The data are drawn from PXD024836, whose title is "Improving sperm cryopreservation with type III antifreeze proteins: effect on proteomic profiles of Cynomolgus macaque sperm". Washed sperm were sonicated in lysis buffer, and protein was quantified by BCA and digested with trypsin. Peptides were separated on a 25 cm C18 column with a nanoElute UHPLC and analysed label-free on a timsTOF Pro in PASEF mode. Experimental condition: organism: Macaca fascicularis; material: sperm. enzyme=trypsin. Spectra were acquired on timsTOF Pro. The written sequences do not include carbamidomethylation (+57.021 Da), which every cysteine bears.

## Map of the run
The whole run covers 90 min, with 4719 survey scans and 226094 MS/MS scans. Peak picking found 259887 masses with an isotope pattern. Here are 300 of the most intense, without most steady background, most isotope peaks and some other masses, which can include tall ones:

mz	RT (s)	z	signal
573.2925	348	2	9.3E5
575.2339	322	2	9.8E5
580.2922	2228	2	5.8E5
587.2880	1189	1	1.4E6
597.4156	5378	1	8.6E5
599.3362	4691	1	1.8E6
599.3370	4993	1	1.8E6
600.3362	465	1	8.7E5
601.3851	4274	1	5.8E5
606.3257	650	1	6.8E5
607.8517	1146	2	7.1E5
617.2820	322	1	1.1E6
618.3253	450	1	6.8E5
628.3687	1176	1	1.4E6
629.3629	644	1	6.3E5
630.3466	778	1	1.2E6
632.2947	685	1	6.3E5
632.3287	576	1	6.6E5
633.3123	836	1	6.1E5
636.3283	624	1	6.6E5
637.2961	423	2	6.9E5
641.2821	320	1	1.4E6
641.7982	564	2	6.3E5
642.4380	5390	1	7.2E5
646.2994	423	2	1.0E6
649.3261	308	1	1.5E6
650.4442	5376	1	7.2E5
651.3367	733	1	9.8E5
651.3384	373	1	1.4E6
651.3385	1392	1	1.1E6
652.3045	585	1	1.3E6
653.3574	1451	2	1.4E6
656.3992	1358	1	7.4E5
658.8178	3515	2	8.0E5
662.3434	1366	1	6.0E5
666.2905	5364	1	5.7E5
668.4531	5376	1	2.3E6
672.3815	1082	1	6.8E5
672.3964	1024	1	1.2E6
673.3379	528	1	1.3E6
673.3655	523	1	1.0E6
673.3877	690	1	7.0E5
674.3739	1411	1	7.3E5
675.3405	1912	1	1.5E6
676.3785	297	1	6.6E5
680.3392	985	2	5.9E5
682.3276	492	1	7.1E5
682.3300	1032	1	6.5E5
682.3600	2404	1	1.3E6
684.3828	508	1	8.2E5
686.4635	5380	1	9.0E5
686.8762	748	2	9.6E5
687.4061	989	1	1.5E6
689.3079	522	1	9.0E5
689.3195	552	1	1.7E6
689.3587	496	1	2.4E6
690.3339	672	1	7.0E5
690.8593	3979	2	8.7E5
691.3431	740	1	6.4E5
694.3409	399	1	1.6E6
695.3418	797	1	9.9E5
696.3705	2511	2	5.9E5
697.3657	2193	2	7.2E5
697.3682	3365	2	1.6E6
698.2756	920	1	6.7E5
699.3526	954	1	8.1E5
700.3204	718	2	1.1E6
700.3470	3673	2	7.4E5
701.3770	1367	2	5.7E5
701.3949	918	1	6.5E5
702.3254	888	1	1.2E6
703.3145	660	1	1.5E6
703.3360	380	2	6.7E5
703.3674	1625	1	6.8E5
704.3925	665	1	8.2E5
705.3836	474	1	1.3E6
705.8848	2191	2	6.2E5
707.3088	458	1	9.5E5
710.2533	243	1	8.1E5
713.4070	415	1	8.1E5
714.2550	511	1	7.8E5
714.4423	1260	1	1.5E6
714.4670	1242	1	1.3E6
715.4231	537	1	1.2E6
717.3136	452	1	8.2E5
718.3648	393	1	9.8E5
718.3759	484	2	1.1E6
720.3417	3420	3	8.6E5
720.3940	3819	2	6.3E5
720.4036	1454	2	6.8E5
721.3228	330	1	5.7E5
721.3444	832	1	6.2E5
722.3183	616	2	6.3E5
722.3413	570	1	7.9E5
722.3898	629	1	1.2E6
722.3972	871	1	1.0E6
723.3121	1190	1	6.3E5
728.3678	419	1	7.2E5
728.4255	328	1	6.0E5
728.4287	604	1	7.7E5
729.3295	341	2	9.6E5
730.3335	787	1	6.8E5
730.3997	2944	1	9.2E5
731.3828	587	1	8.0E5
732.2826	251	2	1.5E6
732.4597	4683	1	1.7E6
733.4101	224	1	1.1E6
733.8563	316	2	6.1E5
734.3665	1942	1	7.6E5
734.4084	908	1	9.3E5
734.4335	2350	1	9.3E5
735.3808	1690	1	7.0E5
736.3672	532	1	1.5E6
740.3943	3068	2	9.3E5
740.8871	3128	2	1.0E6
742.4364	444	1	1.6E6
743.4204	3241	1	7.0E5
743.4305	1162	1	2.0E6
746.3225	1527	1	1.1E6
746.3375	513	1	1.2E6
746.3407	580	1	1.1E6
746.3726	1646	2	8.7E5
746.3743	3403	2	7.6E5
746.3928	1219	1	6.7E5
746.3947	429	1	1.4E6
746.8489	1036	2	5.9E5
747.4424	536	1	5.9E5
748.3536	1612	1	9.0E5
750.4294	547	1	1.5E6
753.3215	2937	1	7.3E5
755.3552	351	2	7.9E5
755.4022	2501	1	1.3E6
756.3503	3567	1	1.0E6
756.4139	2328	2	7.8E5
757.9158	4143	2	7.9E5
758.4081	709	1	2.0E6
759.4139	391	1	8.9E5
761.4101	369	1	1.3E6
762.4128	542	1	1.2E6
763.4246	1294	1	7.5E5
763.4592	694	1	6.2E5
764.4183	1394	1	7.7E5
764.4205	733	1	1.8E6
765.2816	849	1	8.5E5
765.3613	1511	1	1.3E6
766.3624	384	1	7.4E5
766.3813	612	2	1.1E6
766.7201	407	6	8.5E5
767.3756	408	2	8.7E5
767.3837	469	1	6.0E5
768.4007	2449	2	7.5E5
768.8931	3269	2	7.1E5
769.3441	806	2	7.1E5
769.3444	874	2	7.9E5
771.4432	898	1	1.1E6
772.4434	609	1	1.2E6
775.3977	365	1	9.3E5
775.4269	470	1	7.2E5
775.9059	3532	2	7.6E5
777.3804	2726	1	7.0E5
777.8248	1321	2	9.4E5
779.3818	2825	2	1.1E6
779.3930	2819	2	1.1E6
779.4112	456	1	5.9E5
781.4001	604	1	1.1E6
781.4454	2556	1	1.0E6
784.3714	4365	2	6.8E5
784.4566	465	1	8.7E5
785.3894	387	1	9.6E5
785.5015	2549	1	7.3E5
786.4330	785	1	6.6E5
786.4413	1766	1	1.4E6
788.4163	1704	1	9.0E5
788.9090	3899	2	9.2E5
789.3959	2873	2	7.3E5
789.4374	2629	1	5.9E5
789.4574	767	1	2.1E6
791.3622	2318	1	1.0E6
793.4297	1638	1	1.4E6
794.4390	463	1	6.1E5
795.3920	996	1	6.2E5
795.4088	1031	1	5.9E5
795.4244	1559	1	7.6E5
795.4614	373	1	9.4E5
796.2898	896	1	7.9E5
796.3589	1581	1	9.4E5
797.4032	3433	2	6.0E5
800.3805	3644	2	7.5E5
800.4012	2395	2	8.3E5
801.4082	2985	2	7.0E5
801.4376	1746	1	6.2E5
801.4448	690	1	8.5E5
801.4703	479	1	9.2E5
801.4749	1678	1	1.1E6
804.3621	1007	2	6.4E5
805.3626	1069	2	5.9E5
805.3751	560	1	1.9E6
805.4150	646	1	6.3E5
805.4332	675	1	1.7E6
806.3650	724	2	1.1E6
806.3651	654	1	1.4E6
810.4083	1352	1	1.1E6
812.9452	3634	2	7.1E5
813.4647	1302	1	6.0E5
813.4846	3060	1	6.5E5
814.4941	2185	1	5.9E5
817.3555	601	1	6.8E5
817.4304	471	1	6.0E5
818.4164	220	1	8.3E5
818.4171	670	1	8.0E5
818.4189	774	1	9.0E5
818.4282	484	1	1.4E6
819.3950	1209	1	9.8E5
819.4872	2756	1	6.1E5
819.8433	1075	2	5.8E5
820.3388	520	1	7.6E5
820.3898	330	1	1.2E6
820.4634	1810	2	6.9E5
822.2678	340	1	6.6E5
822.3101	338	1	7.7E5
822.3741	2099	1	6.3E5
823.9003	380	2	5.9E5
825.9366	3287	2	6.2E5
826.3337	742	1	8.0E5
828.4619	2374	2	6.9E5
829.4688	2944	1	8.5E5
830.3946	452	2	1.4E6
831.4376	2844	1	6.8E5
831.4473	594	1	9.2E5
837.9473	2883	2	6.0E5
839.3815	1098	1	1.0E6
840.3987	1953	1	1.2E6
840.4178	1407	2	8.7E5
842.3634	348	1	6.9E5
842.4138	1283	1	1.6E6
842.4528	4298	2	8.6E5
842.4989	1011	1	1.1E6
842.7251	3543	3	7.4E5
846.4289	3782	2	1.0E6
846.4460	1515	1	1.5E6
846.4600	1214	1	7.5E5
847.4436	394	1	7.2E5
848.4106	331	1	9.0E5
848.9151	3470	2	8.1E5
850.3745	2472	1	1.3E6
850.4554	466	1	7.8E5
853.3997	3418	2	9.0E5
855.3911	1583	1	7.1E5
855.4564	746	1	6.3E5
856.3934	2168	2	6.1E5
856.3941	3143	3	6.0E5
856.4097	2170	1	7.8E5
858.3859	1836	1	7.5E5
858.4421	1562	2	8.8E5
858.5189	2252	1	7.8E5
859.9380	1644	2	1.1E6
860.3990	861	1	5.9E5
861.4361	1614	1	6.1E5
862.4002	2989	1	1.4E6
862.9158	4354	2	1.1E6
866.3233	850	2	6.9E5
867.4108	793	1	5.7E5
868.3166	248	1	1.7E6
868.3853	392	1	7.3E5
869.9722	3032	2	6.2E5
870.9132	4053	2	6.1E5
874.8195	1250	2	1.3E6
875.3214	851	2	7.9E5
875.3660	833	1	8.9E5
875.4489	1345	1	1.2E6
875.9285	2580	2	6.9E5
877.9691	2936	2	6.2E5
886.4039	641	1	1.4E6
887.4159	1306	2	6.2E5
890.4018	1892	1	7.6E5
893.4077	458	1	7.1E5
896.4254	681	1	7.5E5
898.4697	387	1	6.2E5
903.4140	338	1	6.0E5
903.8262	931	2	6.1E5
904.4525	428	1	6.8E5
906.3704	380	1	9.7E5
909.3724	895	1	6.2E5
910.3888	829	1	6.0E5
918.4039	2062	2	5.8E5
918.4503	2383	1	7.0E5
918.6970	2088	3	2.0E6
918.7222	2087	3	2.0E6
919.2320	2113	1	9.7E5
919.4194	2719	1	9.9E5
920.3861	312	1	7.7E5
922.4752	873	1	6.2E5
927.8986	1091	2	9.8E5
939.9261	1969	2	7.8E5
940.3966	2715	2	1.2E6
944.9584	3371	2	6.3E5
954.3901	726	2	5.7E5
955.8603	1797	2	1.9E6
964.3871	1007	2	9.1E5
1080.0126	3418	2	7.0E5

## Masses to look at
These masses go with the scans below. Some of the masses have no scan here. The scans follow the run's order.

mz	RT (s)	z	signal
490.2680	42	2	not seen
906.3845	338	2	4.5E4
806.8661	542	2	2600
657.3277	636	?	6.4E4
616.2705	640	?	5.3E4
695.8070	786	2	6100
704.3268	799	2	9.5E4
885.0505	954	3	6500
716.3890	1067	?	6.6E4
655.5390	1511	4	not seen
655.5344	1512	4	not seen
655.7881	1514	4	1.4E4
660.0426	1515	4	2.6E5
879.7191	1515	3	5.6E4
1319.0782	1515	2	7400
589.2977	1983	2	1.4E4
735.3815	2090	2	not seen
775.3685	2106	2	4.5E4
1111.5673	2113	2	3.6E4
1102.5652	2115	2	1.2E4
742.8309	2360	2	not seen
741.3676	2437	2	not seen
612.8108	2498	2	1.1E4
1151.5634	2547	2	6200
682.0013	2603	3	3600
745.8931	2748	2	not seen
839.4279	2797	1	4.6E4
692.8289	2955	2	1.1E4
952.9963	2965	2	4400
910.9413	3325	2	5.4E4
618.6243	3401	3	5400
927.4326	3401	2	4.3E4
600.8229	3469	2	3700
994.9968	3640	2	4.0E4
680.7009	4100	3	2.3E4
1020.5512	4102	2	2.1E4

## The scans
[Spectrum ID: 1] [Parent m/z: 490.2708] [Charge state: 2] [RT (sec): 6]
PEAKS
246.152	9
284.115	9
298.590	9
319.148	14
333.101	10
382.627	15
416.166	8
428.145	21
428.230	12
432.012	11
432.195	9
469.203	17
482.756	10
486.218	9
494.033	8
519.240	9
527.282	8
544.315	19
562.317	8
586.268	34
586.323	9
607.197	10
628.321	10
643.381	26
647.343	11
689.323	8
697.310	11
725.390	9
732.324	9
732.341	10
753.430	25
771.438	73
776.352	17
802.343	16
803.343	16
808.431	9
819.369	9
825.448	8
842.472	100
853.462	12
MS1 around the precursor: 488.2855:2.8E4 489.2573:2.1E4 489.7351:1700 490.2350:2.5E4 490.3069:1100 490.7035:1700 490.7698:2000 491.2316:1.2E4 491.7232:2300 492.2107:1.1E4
Assignment: HAQVVAQAR, 99%
Peak assignments: 246.152 y2 | 319.148 b3-H2O | 527.282 y5-NH3 | 544.315 y5 | 643.381 y6 | 771.438 y7 | 825.448 y8-NH3 | 842.472 y8

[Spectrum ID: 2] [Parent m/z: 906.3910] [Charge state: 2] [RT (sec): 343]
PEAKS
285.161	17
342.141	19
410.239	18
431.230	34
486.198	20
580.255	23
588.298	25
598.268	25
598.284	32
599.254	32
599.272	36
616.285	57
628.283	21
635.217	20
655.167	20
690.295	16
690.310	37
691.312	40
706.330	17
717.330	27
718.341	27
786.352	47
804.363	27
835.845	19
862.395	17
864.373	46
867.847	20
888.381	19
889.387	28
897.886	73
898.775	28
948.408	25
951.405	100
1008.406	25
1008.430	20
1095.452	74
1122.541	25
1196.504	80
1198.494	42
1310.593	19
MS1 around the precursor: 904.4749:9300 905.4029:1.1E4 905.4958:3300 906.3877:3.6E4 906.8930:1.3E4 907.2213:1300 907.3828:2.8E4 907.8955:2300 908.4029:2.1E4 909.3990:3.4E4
Assignment: ASNETLTSGSSSGSDQQR, 90%
Peak assignments: 285.161 y2-H2O | 431.230 y3 | 598.284 b6-H2O | 599.272 b6-NH3 | 616.285 b6 | 690.310 y6 | 717.330 b7 | 786.352 b8-H2O | 804.363 b8 | 864.373 y8 | 897.886 prec-NH3²⁺ | 948.408 b10 | 951.405 y9 | 1008.430 y10 | 1095.452 y11 | 1196.504 y12

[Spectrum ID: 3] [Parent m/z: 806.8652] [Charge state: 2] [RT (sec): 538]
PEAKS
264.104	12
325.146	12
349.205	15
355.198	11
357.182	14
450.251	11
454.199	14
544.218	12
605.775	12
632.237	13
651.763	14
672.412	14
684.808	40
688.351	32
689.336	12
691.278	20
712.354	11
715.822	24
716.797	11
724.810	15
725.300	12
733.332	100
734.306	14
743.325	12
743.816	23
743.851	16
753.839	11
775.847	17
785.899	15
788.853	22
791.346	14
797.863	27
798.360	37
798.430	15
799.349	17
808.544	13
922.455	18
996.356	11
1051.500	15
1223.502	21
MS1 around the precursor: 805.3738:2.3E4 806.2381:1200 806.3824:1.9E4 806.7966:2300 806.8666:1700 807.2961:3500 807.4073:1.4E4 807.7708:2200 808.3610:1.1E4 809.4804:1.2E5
Assignment: FPSACQSFTHTTTK, 99%
Peak assignments: 349.205 y3 | 450.251 y4 | 605.775 y10²⁺ | 684.808 y12²⁺ | 688.351 y6 | 691.278 b6 | 724.810 b13-H2O²⁺ | 725.300 b13-NH3²⁺ | 733.332 y13²⁺ | 797.863 prec-H2O²⁺ | 798.360 prec-NH3²⁺ | 922.455 y8

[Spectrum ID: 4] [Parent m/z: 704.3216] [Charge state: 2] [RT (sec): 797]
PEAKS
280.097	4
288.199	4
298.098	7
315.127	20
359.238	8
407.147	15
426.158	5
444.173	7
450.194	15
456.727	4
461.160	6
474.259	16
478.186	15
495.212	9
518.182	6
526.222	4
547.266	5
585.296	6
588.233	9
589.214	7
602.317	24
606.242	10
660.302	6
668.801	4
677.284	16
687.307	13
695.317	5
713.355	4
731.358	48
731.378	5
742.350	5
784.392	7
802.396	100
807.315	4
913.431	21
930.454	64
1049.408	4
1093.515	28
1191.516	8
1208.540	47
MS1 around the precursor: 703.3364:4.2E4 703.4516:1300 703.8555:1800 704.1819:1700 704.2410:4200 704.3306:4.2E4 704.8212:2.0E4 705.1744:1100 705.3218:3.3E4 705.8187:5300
Assignment: AQDYQAEQDALR, 99%
Peak assignments: 288.199 y2 | 298.098 b3-NH3 | 315.127 b3 | 359.238 y3 | 450.194 a4 | 456.727 y8-H2O²⁺ | 461.160 b4-NH3 | 474.259 y4 | 478.186 b4 | 547.266 y9²⁺ | 585.296 y5-NH3 | 588.233 b5-H2O | 589.214 b5-NH3 | 602.317 y5 | 606.242 b5 | 660.302 y11-NH3²⁺ | 668.801 y11²⁺ | 677.284 b6 | 695.317 prec-H2O²⁺ | 713.355 y6-H2O | 731.358 y6 | 784.392 y7-H2O | 802.396 y7 | 913.431 y8-NH3 | 930.454 y8 | 1049.408 b9 | 1093.515 y9 | 1191.516 y10-NH3 | 1208.540 y10

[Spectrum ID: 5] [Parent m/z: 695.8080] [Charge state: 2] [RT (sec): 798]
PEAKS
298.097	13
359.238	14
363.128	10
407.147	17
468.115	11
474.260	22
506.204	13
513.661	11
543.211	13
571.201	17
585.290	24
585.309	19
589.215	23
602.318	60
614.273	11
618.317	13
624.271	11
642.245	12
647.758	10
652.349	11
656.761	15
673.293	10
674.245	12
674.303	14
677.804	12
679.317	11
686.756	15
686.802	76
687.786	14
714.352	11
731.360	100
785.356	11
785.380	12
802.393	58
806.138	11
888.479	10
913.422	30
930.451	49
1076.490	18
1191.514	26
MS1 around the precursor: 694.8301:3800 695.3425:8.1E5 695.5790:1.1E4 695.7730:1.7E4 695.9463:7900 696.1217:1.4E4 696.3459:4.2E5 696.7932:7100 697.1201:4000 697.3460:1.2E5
Assignment: AQ[Ammonia-loss]DYQAEQDALR, 25%; AQDYQ[Ammonia-loss]AEQDALR, 20%
Peak assignments for the first candidate: 298.097 b3 | 359.238 y3 | 407.147 int DYQ | 474.260 y4 | 571.201 b5-H2O | 585.290 y5-NH3 | 589.215 b5 | 602.318 y5 | 642.245 b6-H2O | 686.802 prec-H2O²⁺ | 731.360 y6 | 802.393 y7 | 913.422 y8-NH3 | 930.451 y8 | 1076.490 y9-NH3 | 1191.514 y10-NH3

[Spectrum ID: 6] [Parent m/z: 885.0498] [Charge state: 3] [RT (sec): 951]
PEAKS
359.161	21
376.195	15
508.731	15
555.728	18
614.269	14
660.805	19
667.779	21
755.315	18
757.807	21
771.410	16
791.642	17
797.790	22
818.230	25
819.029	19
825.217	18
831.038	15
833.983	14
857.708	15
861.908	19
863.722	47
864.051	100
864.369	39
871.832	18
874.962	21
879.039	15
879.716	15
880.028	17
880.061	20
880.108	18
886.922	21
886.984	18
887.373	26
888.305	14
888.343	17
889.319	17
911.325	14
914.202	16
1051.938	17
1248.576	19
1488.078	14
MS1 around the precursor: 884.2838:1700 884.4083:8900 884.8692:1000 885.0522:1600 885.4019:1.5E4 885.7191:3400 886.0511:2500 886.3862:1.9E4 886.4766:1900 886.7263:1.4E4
Assignment: RSDKGEEQCQDHQELDFISGM[Oxidation]K, 60%
Peak assignments: 359.161 b3 | 660.805 y11²⁺ | 863.722 prec-CH4SO³⁺ | 864.051 prec-CH4SO³⁺ M+1 | 864.369 b14²⁺ | 879.039 prec-H2O³⁺ | 1051.938 b17²⁺

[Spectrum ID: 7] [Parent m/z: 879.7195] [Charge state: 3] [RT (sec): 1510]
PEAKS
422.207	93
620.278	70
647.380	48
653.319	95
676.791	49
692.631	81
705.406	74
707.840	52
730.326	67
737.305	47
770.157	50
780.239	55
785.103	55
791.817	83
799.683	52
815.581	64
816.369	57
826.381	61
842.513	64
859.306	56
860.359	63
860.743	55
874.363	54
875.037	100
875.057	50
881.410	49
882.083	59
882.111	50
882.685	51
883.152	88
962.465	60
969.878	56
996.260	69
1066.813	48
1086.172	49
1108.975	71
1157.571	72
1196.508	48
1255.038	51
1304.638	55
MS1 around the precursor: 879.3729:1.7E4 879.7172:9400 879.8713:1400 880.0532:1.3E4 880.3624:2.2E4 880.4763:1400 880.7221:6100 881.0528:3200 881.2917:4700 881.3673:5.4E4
Assignment: RSDKGEEQCQDHQELDFISGMK, 60%
Peak assignments: 422.207 y4 | 1304.638 y11

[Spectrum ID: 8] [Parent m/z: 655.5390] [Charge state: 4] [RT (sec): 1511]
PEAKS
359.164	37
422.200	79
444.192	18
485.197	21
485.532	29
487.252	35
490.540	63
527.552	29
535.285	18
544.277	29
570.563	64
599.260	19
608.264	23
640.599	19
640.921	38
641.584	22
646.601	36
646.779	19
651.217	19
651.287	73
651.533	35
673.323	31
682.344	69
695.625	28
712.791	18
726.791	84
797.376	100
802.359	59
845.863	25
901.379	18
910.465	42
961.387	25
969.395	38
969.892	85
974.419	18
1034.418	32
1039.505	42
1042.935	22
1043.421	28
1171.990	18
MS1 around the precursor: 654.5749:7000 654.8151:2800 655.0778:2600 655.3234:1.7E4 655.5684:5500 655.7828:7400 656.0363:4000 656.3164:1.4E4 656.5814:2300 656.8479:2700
Assignment: RSDKGEEQCQD[Dehydrated]HQELDFISGMK, 80%
Peak assignments: 359.164 b3 | 422.200 y4 | 487.252 b4 | 527.552 b13³⁺ | 535.285 y5 | 544.277 b5 | 570.563 b14³⁺ | 608.264 b15³⁺ | 646.601 b16³⁺ | 651.287 prec-NH3⁴⁺ | 651.533 prec-NH3⁴⁺ M+1 | 673.323 b6 | 682.344 y6 | 695.625 b17³⁺ | 726.791 b12²⁺ | 797.376 y7 | 802.359 b7 | 910.465 y8 | 969.395 b16²⁺ | 969.892 b16²⁺ M+1 | 1034.418 b17-NH3²⁺ | 1039.505 y9 | 1042.935 b17²⁺

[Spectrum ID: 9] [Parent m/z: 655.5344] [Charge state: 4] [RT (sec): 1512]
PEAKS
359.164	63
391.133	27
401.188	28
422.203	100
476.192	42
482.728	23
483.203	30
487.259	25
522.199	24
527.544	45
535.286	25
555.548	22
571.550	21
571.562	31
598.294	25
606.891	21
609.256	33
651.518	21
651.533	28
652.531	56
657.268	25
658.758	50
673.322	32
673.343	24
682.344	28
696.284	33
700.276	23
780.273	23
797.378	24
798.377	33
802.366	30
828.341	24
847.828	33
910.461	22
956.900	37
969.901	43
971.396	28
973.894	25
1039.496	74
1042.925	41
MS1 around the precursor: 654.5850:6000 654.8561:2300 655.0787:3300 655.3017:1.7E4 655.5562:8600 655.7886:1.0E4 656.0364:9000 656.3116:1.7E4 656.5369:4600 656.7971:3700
Assignment: RSDKGEEQCQD[Dehydrated]HQELDFISGMK, 30%
Peak assignments: 359.164 b3 | 422.203 y4 | 487.259 b4 | 527.544 b13³⁺ | 535.286 y5 | 673.322 b6 | 797.378 y7 | 802.366 b7 | 910.461 y8 | 1039.496 y9 | 1042.925 b17²⁺

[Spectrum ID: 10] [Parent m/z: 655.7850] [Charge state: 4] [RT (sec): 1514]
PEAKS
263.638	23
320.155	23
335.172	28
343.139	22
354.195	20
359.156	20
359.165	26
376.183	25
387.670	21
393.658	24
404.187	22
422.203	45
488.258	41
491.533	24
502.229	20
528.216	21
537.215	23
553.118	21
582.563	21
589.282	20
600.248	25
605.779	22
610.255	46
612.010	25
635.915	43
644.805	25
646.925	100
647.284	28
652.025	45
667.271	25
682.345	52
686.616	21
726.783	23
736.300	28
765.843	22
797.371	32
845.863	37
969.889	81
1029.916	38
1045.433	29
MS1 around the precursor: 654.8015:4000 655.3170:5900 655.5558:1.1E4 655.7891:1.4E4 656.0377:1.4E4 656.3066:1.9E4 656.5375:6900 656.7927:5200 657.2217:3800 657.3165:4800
Assignment: RSDKGEEQCQDHQ[Ammonia-loss]ELDFISGMK, 30%
Peak assignments: 263.638 b5-H2O²⁺ | 335.172 y3 | 359.165 b3 | 376.183 int LDF | 422.203 y4 | 537.215 b9-NH3²⁺ | 646.925 b16³⁺ | 667.271 b11²⁺ | 765.843 y13²⁺ | 845.863 y14²⁺ | 969.889 b16²⁺ | 1029.916 y17-H2O²⁺

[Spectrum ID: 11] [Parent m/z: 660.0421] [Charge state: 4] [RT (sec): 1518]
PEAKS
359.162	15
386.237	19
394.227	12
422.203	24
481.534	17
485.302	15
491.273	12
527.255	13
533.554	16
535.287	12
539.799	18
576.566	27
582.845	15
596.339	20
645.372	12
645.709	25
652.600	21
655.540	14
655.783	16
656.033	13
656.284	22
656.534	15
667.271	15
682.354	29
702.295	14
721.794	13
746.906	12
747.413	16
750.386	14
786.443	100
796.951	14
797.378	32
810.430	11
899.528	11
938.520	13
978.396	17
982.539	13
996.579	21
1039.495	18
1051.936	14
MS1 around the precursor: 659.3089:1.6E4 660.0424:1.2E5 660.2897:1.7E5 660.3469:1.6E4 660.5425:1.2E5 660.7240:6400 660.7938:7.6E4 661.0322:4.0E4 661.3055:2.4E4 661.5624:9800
Assignment: RSDKGEEQCQDHQELDFISGMK, 90%
Peak assignments: 359.162 b3 | 422.203 y4 | 527.255 b5-NH3 | 533.554 b13³⁺ | 535.287 y5 | 576.566 b14³⁺ | 652.600 b16³⁺ | 655.540 prec-H2O⁴⁺ | 655.783 prec-NH3⁴⁺ | 656.033 prec-NH3⁴⁺ M+1 | 656.284 prec-NH3⁴⁺ M+2 | 656.534 prec-NH3⁴⁺ M+3 | 667.271 b11²⁺ | 682.354 y6 | 797.378 y7 | 978.396 b16²⁺ | 1039.495 y9 | 1051.936 b17²⁺

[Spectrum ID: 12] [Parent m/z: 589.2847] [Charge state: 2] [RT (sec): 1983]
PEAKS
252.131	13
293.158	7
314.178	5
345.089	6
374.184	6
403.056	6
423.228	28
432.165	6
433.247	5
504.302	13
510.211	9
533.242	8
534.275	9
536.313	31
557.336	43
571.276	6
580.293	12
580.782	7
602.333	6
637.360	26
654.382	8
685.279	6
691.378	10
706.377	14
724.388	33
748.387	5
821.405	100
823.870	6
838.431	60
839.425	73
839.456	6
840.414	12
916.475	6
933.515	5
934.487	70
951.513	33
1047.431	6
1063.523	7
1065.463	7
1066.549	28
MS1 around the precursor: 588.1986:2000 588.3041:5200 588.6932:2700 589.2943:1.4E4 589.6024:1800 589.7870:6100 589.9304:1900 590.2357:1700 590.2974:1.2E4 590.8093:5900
Assignment: NEID[Dehydrated]STLTFR, 75%; NEIDS[Dehydrated]TLTFR, 15%
Peak assignments for the first candidate: 423.228 y3 | 536.313 y4 | 580.782 prec-NH3²⁺ | 637.360 y5 | 706.377 y6-H2O | 724.388 y6 | 821.405 y7 | 916.475 y8-H2O | 934.487 y8 | 1063.523 y9

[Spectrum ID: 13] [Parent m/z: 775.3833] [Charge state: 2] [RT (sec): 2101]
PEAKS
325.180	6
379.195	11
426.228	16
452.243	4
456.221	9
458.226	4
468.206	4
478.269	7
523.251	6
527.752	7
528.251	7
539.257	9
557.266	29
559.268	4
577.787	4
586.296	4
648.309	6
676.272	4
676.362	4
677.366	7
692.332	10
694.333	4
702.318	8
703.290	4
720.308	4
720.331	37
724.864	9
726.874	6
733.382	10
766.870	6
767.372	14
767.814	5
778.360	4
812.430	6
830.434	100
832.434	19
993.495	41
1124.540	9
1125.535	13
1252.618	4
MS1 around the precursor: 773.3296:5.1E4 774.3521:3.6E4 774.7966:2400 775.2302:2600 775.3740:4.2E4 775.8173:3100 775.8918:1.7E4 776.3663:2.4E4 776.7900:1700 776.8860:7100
Assignment: TPVQMYPGPTVMTK, 99%
Peak assignments: 379.195 y3 | 426.228 b4 | 452.243 int PGPTV | 456.221 int PVQM | 478.269 y4 | 539.257 b5-H2O | 557.266 b5 | 676.362 y6 | 692.332 a6 | 702.318 b6-H2O | 703.290 b6-NH3 | 720.331 b6 | 724.864 y13²⁺ | 733.382 y7 | 766.870 prec-NH3²⁺ | 812.430 y8-H2O | 830.434 y8 | 993.495 y9 | 1124.540 y10 | 1125.535 y10 M+1 | 1252.618 y11

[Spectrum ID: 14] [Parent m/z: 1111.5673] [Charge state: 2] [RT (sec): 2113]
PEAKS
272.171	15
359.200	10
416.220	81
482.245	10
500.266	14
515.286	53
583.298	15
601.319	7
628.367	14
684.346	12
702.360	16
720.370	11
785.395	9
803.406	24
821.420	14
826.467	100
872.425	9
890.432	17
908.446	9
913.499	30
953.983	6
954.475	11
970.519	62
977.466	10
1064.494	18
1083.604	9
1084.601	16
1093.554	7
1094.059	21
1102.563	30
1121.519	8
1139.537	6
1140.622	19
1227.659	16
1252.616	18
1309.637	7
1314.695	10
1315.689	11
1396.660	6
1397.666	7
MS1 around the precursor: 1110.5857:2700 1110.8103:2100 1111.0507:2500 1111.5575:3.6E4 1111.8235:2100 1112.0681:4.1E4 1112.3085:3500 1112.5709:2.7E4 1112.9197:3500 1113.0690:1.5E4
Assignment: TTITTTTTSSSGLGSPTIVGSPR, 99%
Peak assignments: 272.171 y2 | 359.200 y3 | 416.220 y4 | 500.266 b5-H2O | 515.286 y5 | 601.319 b6-H2O | 628.367 y6 | 702.360 b7-H2O | 720.370 b7 | 803.406 b8-H2O | 821.420 b8 | 826.467 y8 | 890.432 b9-H2O | 908.446 b9 | 913.499 y9 | 953.983 y20²⁺ | 970.519 y10 | 977.466 b10-H2O | 1064.494 b11-H2O | 1083.604 y11 | 1102.563 prec-H2O²⁺ | 1121.519 b12-H2O | 1139.537 b12 | 1140.622 y12 | 1227.659 y13 | 1252.616 b13 | 1309.637 b14 | 1314.695 y14 | 1315.689 y14 M+1 | 1396.660 b15 | 1397.666 b15 M+1

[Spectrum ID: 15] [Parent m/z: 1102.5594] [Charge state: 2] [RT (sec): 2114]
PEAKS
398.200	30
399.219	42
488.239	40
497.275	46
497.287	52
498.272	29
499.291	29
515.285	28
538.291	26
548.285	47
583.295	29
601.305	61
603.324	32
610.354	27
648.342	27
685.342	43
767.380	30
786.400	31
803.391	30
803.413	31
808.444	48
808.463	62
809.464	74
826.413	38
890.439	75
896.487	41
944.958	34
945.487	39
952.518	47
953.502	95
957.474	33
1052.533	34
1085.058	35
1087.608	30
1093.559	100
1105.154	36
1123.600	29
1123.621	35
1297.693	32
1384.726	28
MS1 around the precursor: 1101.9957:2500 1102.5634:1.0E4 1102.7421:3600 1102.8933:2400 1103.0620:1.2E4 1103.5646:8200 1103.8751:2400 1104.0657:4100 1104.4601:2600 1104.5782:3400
Assignment: TTITTTTTSSSGLGSPTIVGS[Dehydrated]PR, 25%; TTITTTTTSSSGLGSPT[Dehydrated]IVGSPR, 10%
Peak assignments for the first candidate: 399.219 b4-H2O | 497.287 y5 | 803.413 b8-H2O | 808.463 y8 | 890.439 b9-H2O | 952.518 y10 | 1093.559 prec-H2O²⁺

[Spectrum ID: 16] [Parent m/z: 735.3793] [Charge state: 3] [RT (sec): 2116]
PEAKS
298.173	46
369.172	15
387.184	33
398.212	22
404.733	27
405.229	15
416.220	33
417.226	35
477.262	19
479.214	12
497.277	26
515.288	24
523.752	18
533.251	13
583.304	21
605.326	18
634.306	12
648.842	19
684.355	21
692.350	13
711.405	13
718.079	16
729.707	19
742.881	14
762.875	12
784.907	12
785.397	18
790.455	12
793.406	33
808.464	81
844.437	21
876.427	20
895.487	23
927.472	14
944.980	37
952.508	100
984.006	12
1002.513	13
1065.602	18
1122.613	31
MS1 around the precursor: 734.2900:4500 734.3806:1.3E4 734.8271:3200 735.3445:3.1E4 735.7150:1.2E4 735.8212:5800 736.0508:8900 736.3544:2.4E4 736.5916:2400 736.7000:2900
Compared with scan 14, this peptide measures about 18.00 Da lighter. Shared peaks include scan 14's y4 and y5. Shifted by that mass: that scan's y8 to 808.464, y9 to 895.487, y10 to 952.508, y11 to 1065.602, y12 to 1122.613.
Assignment: TTITTTTTSSSGLGSPT[Dehydrated]IVGSPR, 65%; TTITTTTTSSSGLGSPTIVGS[Dehydrated]PR, 20%
Peak assignments for the first candidate: 298.173 b3-H2O | 398.212 y4-H2O | 404.733 y8²⁺ | 416.220 y4 | 417.226 b4 | 497.277 y5-H2O | 515.288 y5 | 605.326 y13²⁺ | 648.842 y14²⁺ | 692.350 y15²⁺ | 711.405 y7 | 729.707 prec-NH3³⁺ | 742.881 y16²⁺ | 790.455 y8-H2O | 793.406 y17²⁺ | 808.464 y8 | 895.487 y9 | 944.980 y20²⁺ | 952.508 y10 | 1065.602 y11 | 1122.613 y12

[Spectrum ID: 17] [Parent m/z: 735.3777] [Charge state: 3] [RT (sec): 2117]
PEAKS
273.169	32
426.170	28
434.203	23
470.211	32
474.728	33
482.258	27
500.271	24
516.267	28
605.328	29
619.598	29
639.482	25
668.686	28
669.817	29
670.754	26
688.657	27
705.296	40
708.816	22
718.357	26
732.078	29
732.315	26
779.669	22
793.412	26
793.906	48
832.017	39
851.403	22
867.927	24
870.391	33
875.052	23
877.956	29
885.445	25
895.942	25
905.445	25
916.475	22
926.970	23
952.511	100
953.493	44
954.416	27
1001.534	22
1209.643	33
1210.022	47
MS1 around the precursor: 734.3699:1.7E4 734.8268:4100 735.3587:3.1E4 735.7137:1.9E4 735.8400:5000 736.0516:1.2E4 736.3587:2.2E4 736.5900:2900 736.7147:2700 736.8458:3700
Assignment: none found

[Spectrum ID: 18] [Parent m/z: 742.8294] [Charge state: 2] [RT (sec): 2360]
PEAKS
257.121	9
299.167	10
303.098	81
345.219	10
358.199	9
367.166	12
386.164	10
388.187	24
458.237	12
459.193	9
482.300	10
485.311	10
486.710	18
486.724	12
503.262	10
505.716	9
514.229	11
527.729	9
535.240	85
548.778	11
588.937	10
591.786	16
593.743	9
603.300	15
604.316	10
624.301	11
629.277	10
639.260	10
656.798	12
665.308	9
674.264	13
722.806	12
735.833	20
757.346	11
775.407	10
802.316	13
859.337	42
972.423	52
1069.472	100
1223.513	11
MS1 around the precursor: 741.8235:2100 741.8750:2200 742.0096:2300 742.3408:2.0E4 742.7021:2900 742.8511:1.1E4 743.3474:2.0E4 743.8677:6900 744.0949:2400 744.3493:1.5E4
Assignment: [Acetyl]-MELPLGQCHDSR, 99%
Peak assignments: 299.167 int LGQ | 303.098 b2 | 388.187 a3 | 486.724 y8²⁺ | 514.229 y4 | 535.240 y9²⁺ | 591.786 y10²⁺ | 674.264 y5 | 802.316 y6 | 859.337 y7 | 972.423 y8 | 1069.472 y9 | 1223.513 b10

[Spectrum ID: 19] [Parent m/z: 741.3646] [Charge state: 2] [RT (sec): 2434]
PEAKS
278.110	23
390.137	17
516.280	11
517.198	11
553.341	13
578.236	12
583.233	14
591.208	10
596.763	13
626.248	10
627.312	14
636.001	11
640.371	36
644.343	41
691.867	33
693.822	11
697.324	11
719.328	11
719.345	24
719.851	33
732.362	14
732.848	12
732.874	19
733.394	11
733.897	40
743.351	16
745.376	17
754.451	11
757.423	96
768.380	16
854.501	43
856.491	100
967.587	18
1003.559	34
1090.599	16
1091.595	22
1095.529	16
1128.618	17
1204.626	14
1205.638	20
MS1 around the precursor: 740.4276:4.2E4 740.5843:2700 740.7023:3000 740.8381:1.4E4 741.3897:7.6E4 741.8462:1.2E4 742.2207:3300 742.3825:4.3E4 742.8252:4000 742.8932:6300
Assignment: NYNSFVLQNLNR, 90%
Peak assignments: 278.110 b2 | 516.280 y4 | 626.248 b5 | 627.312 y5-NH3 | 644.343 y5 | 732.362 prec-H2O²⁺ | 732.848 prec-NH3²⁺ | 757.423 y6 | 856.491 y7 | 1003.559 y8 | 1090.599 y9 | 1204.626 y10 | 1205.638 y10 M+1

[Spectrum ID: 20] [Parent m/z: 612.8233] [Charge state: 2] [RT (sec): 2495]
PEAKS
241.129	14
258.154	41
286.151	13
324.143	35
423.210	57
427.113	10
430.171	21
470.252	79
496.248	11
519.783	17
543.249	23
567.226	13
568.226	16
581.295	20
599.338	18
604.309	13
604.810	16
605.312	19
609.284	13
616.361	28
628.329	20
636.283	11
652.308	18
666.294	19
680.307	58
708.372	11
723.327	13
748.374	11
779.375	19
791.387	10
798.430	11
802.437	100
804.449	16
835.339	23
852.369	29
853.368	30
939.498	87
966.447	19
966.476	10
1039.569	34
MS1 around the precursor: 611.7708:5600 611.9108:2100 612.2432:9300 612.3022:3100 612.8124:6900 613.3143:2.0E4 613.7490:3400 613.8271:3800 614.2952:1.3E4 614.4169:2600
Assignment: WVHWNELIK, 99%
Peak assignments: 258.154 a2 | 286.151 b2 | 324.143 int HW | 423.210 b3 | 470.252 y7²⁺ | 519.783 y8²⁺ | 543.249 int WNEL | 567.226 int HWNE | 581.295 a4 | 599.338 y5-NH3 | 604.309 prec-NH3²⁺ | 604.810 prec-NH3²⁺ M+1 | 605.312 prec-NH3²⁺ M+2 | 609.284 b4 | 616.361 y5 | 723.327 b5 | 802.437 y6 | 835.339 b6-NH3 | 852.369 b6 | 853.368 b6 M+1 | 939.498 y7

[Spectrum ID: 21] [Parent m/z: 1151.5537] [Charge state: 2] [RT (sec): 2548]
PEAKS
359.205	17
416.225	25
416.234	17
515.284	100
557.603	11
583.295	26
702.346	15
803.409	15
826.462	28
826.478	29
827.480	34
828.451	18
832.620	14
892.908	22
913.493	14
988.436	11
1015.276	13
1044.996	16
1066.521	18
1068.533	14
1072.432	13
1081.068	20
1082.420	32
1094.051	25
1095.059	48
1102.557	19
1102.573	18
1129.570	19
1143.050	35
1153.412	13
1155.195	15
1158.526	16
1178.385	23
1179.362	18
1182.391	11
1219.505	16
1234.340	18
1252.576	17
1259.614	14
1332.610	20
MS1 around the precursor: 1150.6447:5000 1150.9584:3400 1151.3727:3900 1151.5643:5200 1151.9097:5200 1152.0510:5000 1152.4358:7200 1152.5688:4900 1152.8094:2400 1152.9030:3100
Assignment: TTITTTTTSSSGLGS[Phospho]PTIVGSPR, 25%; TTITTTTTSS[Phospho]SGLGSPTIVGSPR, 10%; TTITTTTTS[Phospho]SSGLGSPTIVGSPR, 10%; TTITTTTTSSS[Phospho]GLGSPTIVGSPR, 5%
Peak assignments for the first candidate: 359.205 y3 | 416.225 y4 | 515.284 y5 | 803.409 b8-H2O | 826.478 y8 | 892.908 y18²⁺ | 1102.573 prec-H3PO4²⁺ | 1143.050 prec-NH3²⁺

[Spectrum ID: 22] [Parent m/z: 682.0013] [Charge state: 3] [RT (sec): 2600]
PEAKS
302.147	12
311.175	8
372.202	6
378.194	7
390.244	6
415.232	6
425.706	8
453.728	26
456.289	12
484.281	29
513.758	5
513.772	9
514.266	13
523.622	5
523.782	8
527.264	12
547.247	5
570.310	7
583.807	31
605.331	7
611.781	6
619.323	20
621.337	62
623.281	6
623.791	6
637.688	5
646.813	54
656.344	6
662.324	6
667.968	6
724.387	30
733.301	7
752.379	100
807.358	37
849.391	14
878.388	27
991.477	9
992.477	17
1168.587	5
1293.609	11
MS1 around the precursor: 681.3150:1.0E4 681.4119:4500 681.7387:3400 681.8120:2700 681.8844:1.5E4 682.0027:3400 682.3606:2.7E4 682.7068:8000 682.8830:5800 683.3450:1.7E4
Assignment: RDVLHMPGFLAGQCDLSK, 90%
Peak assignments: 302.147 int PGF | 311.175 b5²⁺ | 415.232 int PGFL | 453.728 b8²⁺ | 456.289 a4 | 484.281 b4 | 527.264 b9²⁺ | 583.807 b10²⁺ | 619.323 b11²⁺ | 621.337 b5 | 646.813 y12²⁺ | 724.387 a6 | 733.301 y6-NH3 | 752.379 b6 | 807.358 y7 | 849.391 b15²⁺ | 878.388 y8 | 991.477 y9

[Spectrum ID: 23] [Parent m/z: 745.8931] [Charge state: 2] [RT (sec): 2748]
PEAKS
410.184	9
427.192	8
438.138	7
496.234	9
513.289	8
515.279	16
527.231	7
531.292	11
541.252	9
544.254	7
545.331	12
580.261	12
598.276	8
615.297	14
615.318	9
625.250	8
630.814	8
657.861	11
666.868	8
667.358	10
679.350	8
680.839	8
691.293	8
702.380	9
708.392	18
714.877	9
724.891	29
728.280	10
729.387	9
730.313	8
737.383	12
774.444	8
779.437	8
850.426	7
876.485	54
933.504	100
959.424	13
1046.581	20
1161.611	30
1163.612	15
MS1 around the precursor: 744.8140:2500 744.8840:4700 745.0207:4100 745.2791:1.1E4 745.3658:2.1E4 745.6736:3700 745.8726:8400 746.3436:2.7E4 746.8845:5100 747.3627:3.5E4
Assignment: TGK[Carbamyl]DLGPAYSILGR, 70%; [Carbamyl]-TGKDLGPAYSILGR, 15%
Peak assignments for the first candidate: 427.192 b4-H2O | 515.279 y10-NH3²⁺ | 541.252 b5-NH3 | 545.331 y5 | 598.276 b6-NH3 | 615.318 b6 | 657.861 y12-H2O²⁺ | 666.868 y12²⁺ | 708.392 y6 | 737.383 prec-NH3²⁺ | 779.437 y7 | 876.485 y8 | 933.504 y9 | 1046.581 y10 | 1161.611 y11

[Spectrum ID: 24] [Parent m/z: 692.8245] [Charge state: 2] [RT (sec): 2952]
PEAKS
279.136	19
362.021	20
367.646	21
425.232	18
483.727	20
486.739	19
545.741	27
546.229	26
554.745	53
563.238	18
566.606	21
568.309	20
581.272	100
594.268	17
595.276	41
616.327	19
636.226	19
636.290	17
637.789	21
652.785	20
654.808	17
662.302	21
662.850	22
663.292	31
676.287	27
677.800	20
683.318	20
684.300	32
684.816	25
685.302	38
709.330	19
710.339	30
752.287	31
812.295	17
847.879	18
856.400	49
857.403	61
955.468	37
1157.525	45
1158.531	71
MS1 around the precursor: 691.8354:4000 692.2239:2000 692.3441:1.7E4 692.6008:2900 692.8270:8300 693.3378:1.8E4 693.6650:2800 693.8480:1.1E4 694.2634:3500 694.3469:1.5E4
Assignment: unassigned

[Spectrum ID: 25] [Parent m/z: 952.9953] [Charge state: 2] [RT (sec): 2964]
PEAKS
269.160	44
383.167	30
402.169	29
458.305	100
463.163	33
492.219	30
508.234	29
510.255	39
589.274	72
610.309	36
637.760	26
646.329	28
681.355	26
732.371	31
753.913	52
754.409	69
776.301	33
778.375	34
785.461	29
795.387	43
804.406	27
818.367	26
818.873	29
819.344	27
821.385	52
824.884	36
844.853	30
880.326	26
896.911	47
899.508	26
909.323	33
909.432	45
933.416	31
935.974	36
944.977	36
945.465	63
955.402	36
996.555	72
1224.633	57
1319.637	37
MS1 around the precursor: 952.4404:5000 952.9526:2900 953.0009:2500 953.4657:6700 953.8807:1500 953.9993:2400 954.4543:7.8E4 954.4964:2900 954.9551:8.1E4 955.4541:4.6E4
Assignment: GVNEPLANNPNPMVVIAR, 90%
Peak assignments: 458.305 y4 | 610.309 b6 | 681.355 b7 | 778.375 b8-NH3 | 785.461 y7 | 795.387 b8 | 899.508 y8 | 909.432 b9 | 996.555 y9 | 1224.633 y11

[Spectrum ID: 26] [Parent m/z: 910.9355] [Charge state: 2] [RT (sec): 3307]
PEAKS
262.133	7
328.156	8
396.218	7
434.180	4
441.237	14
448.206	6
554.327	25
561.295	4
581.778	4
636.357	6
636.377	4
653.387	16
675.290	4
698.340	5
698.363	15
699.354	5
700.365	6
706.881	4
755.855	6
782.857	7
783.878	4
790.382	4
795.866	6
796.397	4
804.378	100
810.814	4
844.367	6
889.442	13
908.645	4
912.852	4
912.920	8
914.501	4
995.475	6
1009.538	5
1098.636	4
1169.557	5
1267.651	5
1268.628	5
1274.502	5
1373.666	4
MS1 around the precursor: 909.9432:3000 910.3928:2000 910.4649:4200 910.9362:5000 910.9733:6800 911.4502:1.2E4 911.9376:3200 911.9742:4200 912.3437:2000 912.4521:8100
Assignment: not identified

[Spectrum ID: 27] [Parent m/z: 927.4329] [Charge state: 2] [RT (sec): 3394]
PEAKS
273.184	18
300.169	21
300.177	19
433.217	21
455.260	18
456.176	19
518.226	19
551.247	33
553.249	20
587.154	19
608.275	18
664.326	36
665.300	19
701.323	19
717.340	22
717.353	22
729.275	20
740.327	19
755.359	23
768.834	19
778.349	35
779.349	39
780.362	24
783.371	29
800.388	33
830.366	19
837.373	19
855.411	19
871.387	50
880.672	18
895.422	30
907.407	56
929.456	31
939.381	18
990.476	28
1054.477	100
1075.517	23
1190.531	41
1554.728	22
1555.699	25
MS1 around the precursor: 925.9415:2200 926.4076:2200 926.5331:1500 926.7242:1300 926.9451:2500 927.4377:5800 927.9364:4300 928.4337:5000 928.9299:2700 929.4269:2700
Assignment: LWGTQDVFQDIQEM[Oxidation]K, 99%
Peak assignments: 300.169 b2 | 518.226 int IQEM[Oxidation] | 551.247 y4 | 664.326 y5 | 701.323 b6 | 740.327 y12-H2O²⁺ | 768.834 y13-H2O²⁺ | 779.349 y6 | 783.371 b7-NH3 | 800.388 b7 | 907.407 y7 | 929.456 b8-H2O | 990.476 y8-CH4SO | 1054.477 y8 | 1075.517 b9 | 1190.531 b10 | 1554.728 y13

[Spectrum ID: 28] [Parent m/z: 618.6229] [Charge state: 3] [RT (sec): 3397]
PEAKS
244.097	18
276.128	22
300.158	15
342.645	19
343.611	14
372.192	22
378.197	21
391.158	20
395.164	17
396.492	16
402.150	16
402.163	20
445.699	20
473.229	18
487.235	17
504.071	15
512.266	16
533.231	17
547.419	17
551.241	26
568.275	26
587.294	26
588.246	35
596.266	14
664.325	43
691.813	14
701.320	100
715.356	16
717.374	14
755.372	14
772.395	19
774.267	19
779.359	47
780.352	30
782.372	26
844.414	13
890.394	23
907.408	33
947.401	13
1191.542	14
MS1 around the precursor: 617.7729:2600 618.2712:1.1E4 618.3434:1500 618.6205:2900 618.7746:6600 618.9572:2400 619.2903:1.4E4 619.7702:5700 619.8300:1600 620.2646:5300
Same neutral mass as scan 27, in a different charge state and at about the same time. Recurring here: that scan's b6, y4, y5, y6 and y7.
Assignment: LWGTQDVFQDIQEM[Oxidation]K, 90%
Peak assignments: 276.128 y4²⁺ | 391.158 int FQD | 445.699 y7-NH3²⁺ | 533.231 y4-H2O | 551.241 y4 | 568.275 y9-H2O²⁺ | 664.325 y5 | 701.320 b6 | 715.356 y6-CH4SO | 779.359 y6 | 782.372 b7-H2O | 890.394 y7-NH3 | 907.408 y7

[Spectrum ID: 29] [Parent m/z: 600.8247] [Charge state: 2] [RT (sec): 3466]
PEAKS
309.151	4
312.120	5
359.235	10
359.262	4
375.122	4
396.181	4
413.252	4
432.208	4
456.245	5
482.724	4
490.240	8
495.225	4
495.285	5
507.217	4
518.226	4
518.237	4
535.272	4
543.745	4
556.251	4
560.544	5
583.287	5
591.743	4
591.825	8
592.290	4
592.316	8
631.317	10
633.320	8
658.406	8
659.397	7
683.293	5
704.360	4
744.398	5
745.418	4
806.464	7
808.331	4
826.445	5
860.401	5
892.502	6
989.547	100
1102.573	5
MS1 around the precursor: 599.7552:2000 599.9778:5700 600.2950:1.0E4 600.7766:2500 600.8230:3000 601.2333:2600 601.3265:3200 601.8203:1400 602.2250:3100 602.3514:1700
Assignment: QT[Dehydrated]PSFWILAR, 90%
Peak assignments: 309.151 b3 | 359.235 y3 | 396.181 b4 | 413.252 int WIL | 495.285 y8²⁺ | 518.237 int PSFW | 591.825 prec-H2O²⁺ | 592.316 prec-NH3²⁺ | 631.317 int PSFWI | 658.406 y5 | 744.398 int PSFWIL | 892.502 y7 | 989.547 y8

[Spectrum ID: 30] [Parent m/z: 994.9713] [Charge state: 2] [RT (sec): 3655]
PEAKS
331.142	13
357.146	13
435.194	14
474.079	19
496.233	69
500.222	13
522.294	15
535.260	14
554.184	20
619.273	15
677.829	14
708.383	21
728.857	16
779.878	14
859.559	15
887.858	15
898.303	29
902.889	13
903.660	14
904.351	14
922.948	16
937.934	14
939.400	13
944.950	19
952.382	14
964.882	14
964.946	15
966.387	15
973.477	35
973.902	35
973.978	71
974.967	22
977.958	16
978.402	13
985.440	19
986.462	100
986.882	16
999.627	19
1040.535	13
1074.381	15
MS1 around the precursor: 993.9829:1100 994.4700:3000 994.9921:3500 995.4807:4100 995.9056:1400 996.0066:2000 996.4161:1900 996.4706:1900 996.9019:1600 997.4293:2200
Assignment: not identified

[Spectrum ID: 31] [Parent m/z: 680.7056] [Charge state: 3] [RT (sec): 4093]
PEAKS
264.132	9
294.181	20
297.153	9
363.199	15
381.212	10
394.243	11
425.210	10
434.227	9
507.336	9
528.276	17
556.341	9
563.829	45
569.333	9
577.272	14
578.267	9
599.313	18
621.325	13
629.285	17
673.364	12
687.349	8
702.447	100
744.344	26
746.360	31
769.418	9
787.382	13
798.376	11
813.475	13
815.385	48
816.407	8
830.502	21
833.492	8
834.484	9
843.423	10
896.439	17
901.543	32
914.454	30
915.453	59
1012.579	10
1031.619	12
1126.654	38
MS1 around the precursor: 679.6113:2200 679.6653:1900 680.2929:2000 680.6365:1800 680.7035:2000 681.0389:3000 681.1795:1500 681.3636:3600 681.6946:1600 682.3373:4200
Assignment: APPSVFSEVPQAQPVLVFK, 90%
Peak assignments: 294.181 y2 | 297.153 int PQA | 381.212 int PPSV | 425.210 int PQAQ | 528.276 int PPSVF | 556.341 int PVLVF | 563.829 y10²⁺ | 599.313 b6 | 621.325 int PQAQPV | 702.447 y6 | 813.475 y7-NH3 | 815.385 b8 | 830.502 y7 | 896.439 b9-H2O | 901.543 y8 | 914.454 b9 | 1012.579 y9-NH3 | 1126.654 y10

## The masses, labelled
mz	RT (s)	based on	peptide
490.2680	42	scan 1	HAQVVAQAR
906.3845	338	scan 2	ASNETLTSGSSSGSDQQR
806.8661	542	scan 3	FPSACQSFTHTTTK
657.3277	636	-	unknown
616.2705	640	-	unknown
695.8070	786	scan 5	AQ[Ammonia-loss]DYQAEQDALR (only a guess)
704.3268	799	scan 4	AQDYQAEQDALR
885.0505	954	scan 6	RSDKGEEQCQDHQELDFISGM[Oxidation]K (uncertain)
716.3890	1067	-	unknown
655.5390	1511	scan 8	RSDKGEEQCQD[Dehydrated]HQELDFISGMK (uncertain)
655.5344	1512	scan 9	RSDKGEEQCQD[Dehydrated]HQELDFISGMK (only a guess)
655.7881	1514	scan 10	RSDKGEEQCQDHQ[Ammonia-loss]ELDFISGMK (only a guess)
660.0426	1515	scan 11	RSDKGEEQCQDHQELDFISGMK
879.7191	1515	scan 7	RSDKGEEQCQDHQELDFISGMK (uncertain)
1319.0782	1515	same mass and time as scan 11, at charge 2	RSDKGEEQCQDHQELDFISGMK
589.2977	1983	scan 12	NEID[Dehydrated]STLTFR (site uncertain)
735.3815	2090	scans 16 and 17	TTITTTTTSSSGLGSPT[Dehydrated]IVGSPR (site uncertain)
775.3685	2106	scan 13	TPVQMYPGPTVMTK
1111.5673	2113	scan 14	TTITTTTTSSSGLGSPTIVGSPR
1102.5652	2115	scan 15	TTITTTTTSSSGLGSPTIVGS[Dehydrated]PR (only a guess)
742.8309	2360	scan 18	[Acetyl]-MELPLGQCHDSR
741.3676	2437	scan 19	NYNSFVLQNLNR
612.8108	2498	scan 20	WVHWNELIK
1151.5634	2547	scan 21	TTITTTTTSSSGLGS[Phospho]PTIVGSPR (only a guess)
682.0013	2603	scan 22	RDVLHMPGFLAGQCDLSK
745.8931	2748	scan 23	TGK[Carbamyl]DLGPAYSILGR (site uncertain)
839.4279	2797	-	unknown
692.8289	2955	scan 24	unknown
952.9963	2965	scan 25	GVNEPLANNPNPMVVIAR
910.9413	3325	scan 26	unknown
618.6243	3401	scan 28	LWGTQDVFQDIQEM[Oxidation]K
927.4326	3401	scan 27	LWGTQDVFQDIQEM[Oxidation]K
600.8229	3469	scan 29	QT[Dehydrated]PSFWILAR
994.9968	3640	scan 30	unknown
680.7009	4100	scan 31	APPSVFSEVPQAQPVLVFK
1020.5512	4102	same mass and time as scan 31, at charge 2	APPSVFSEVPQAQPVLVFK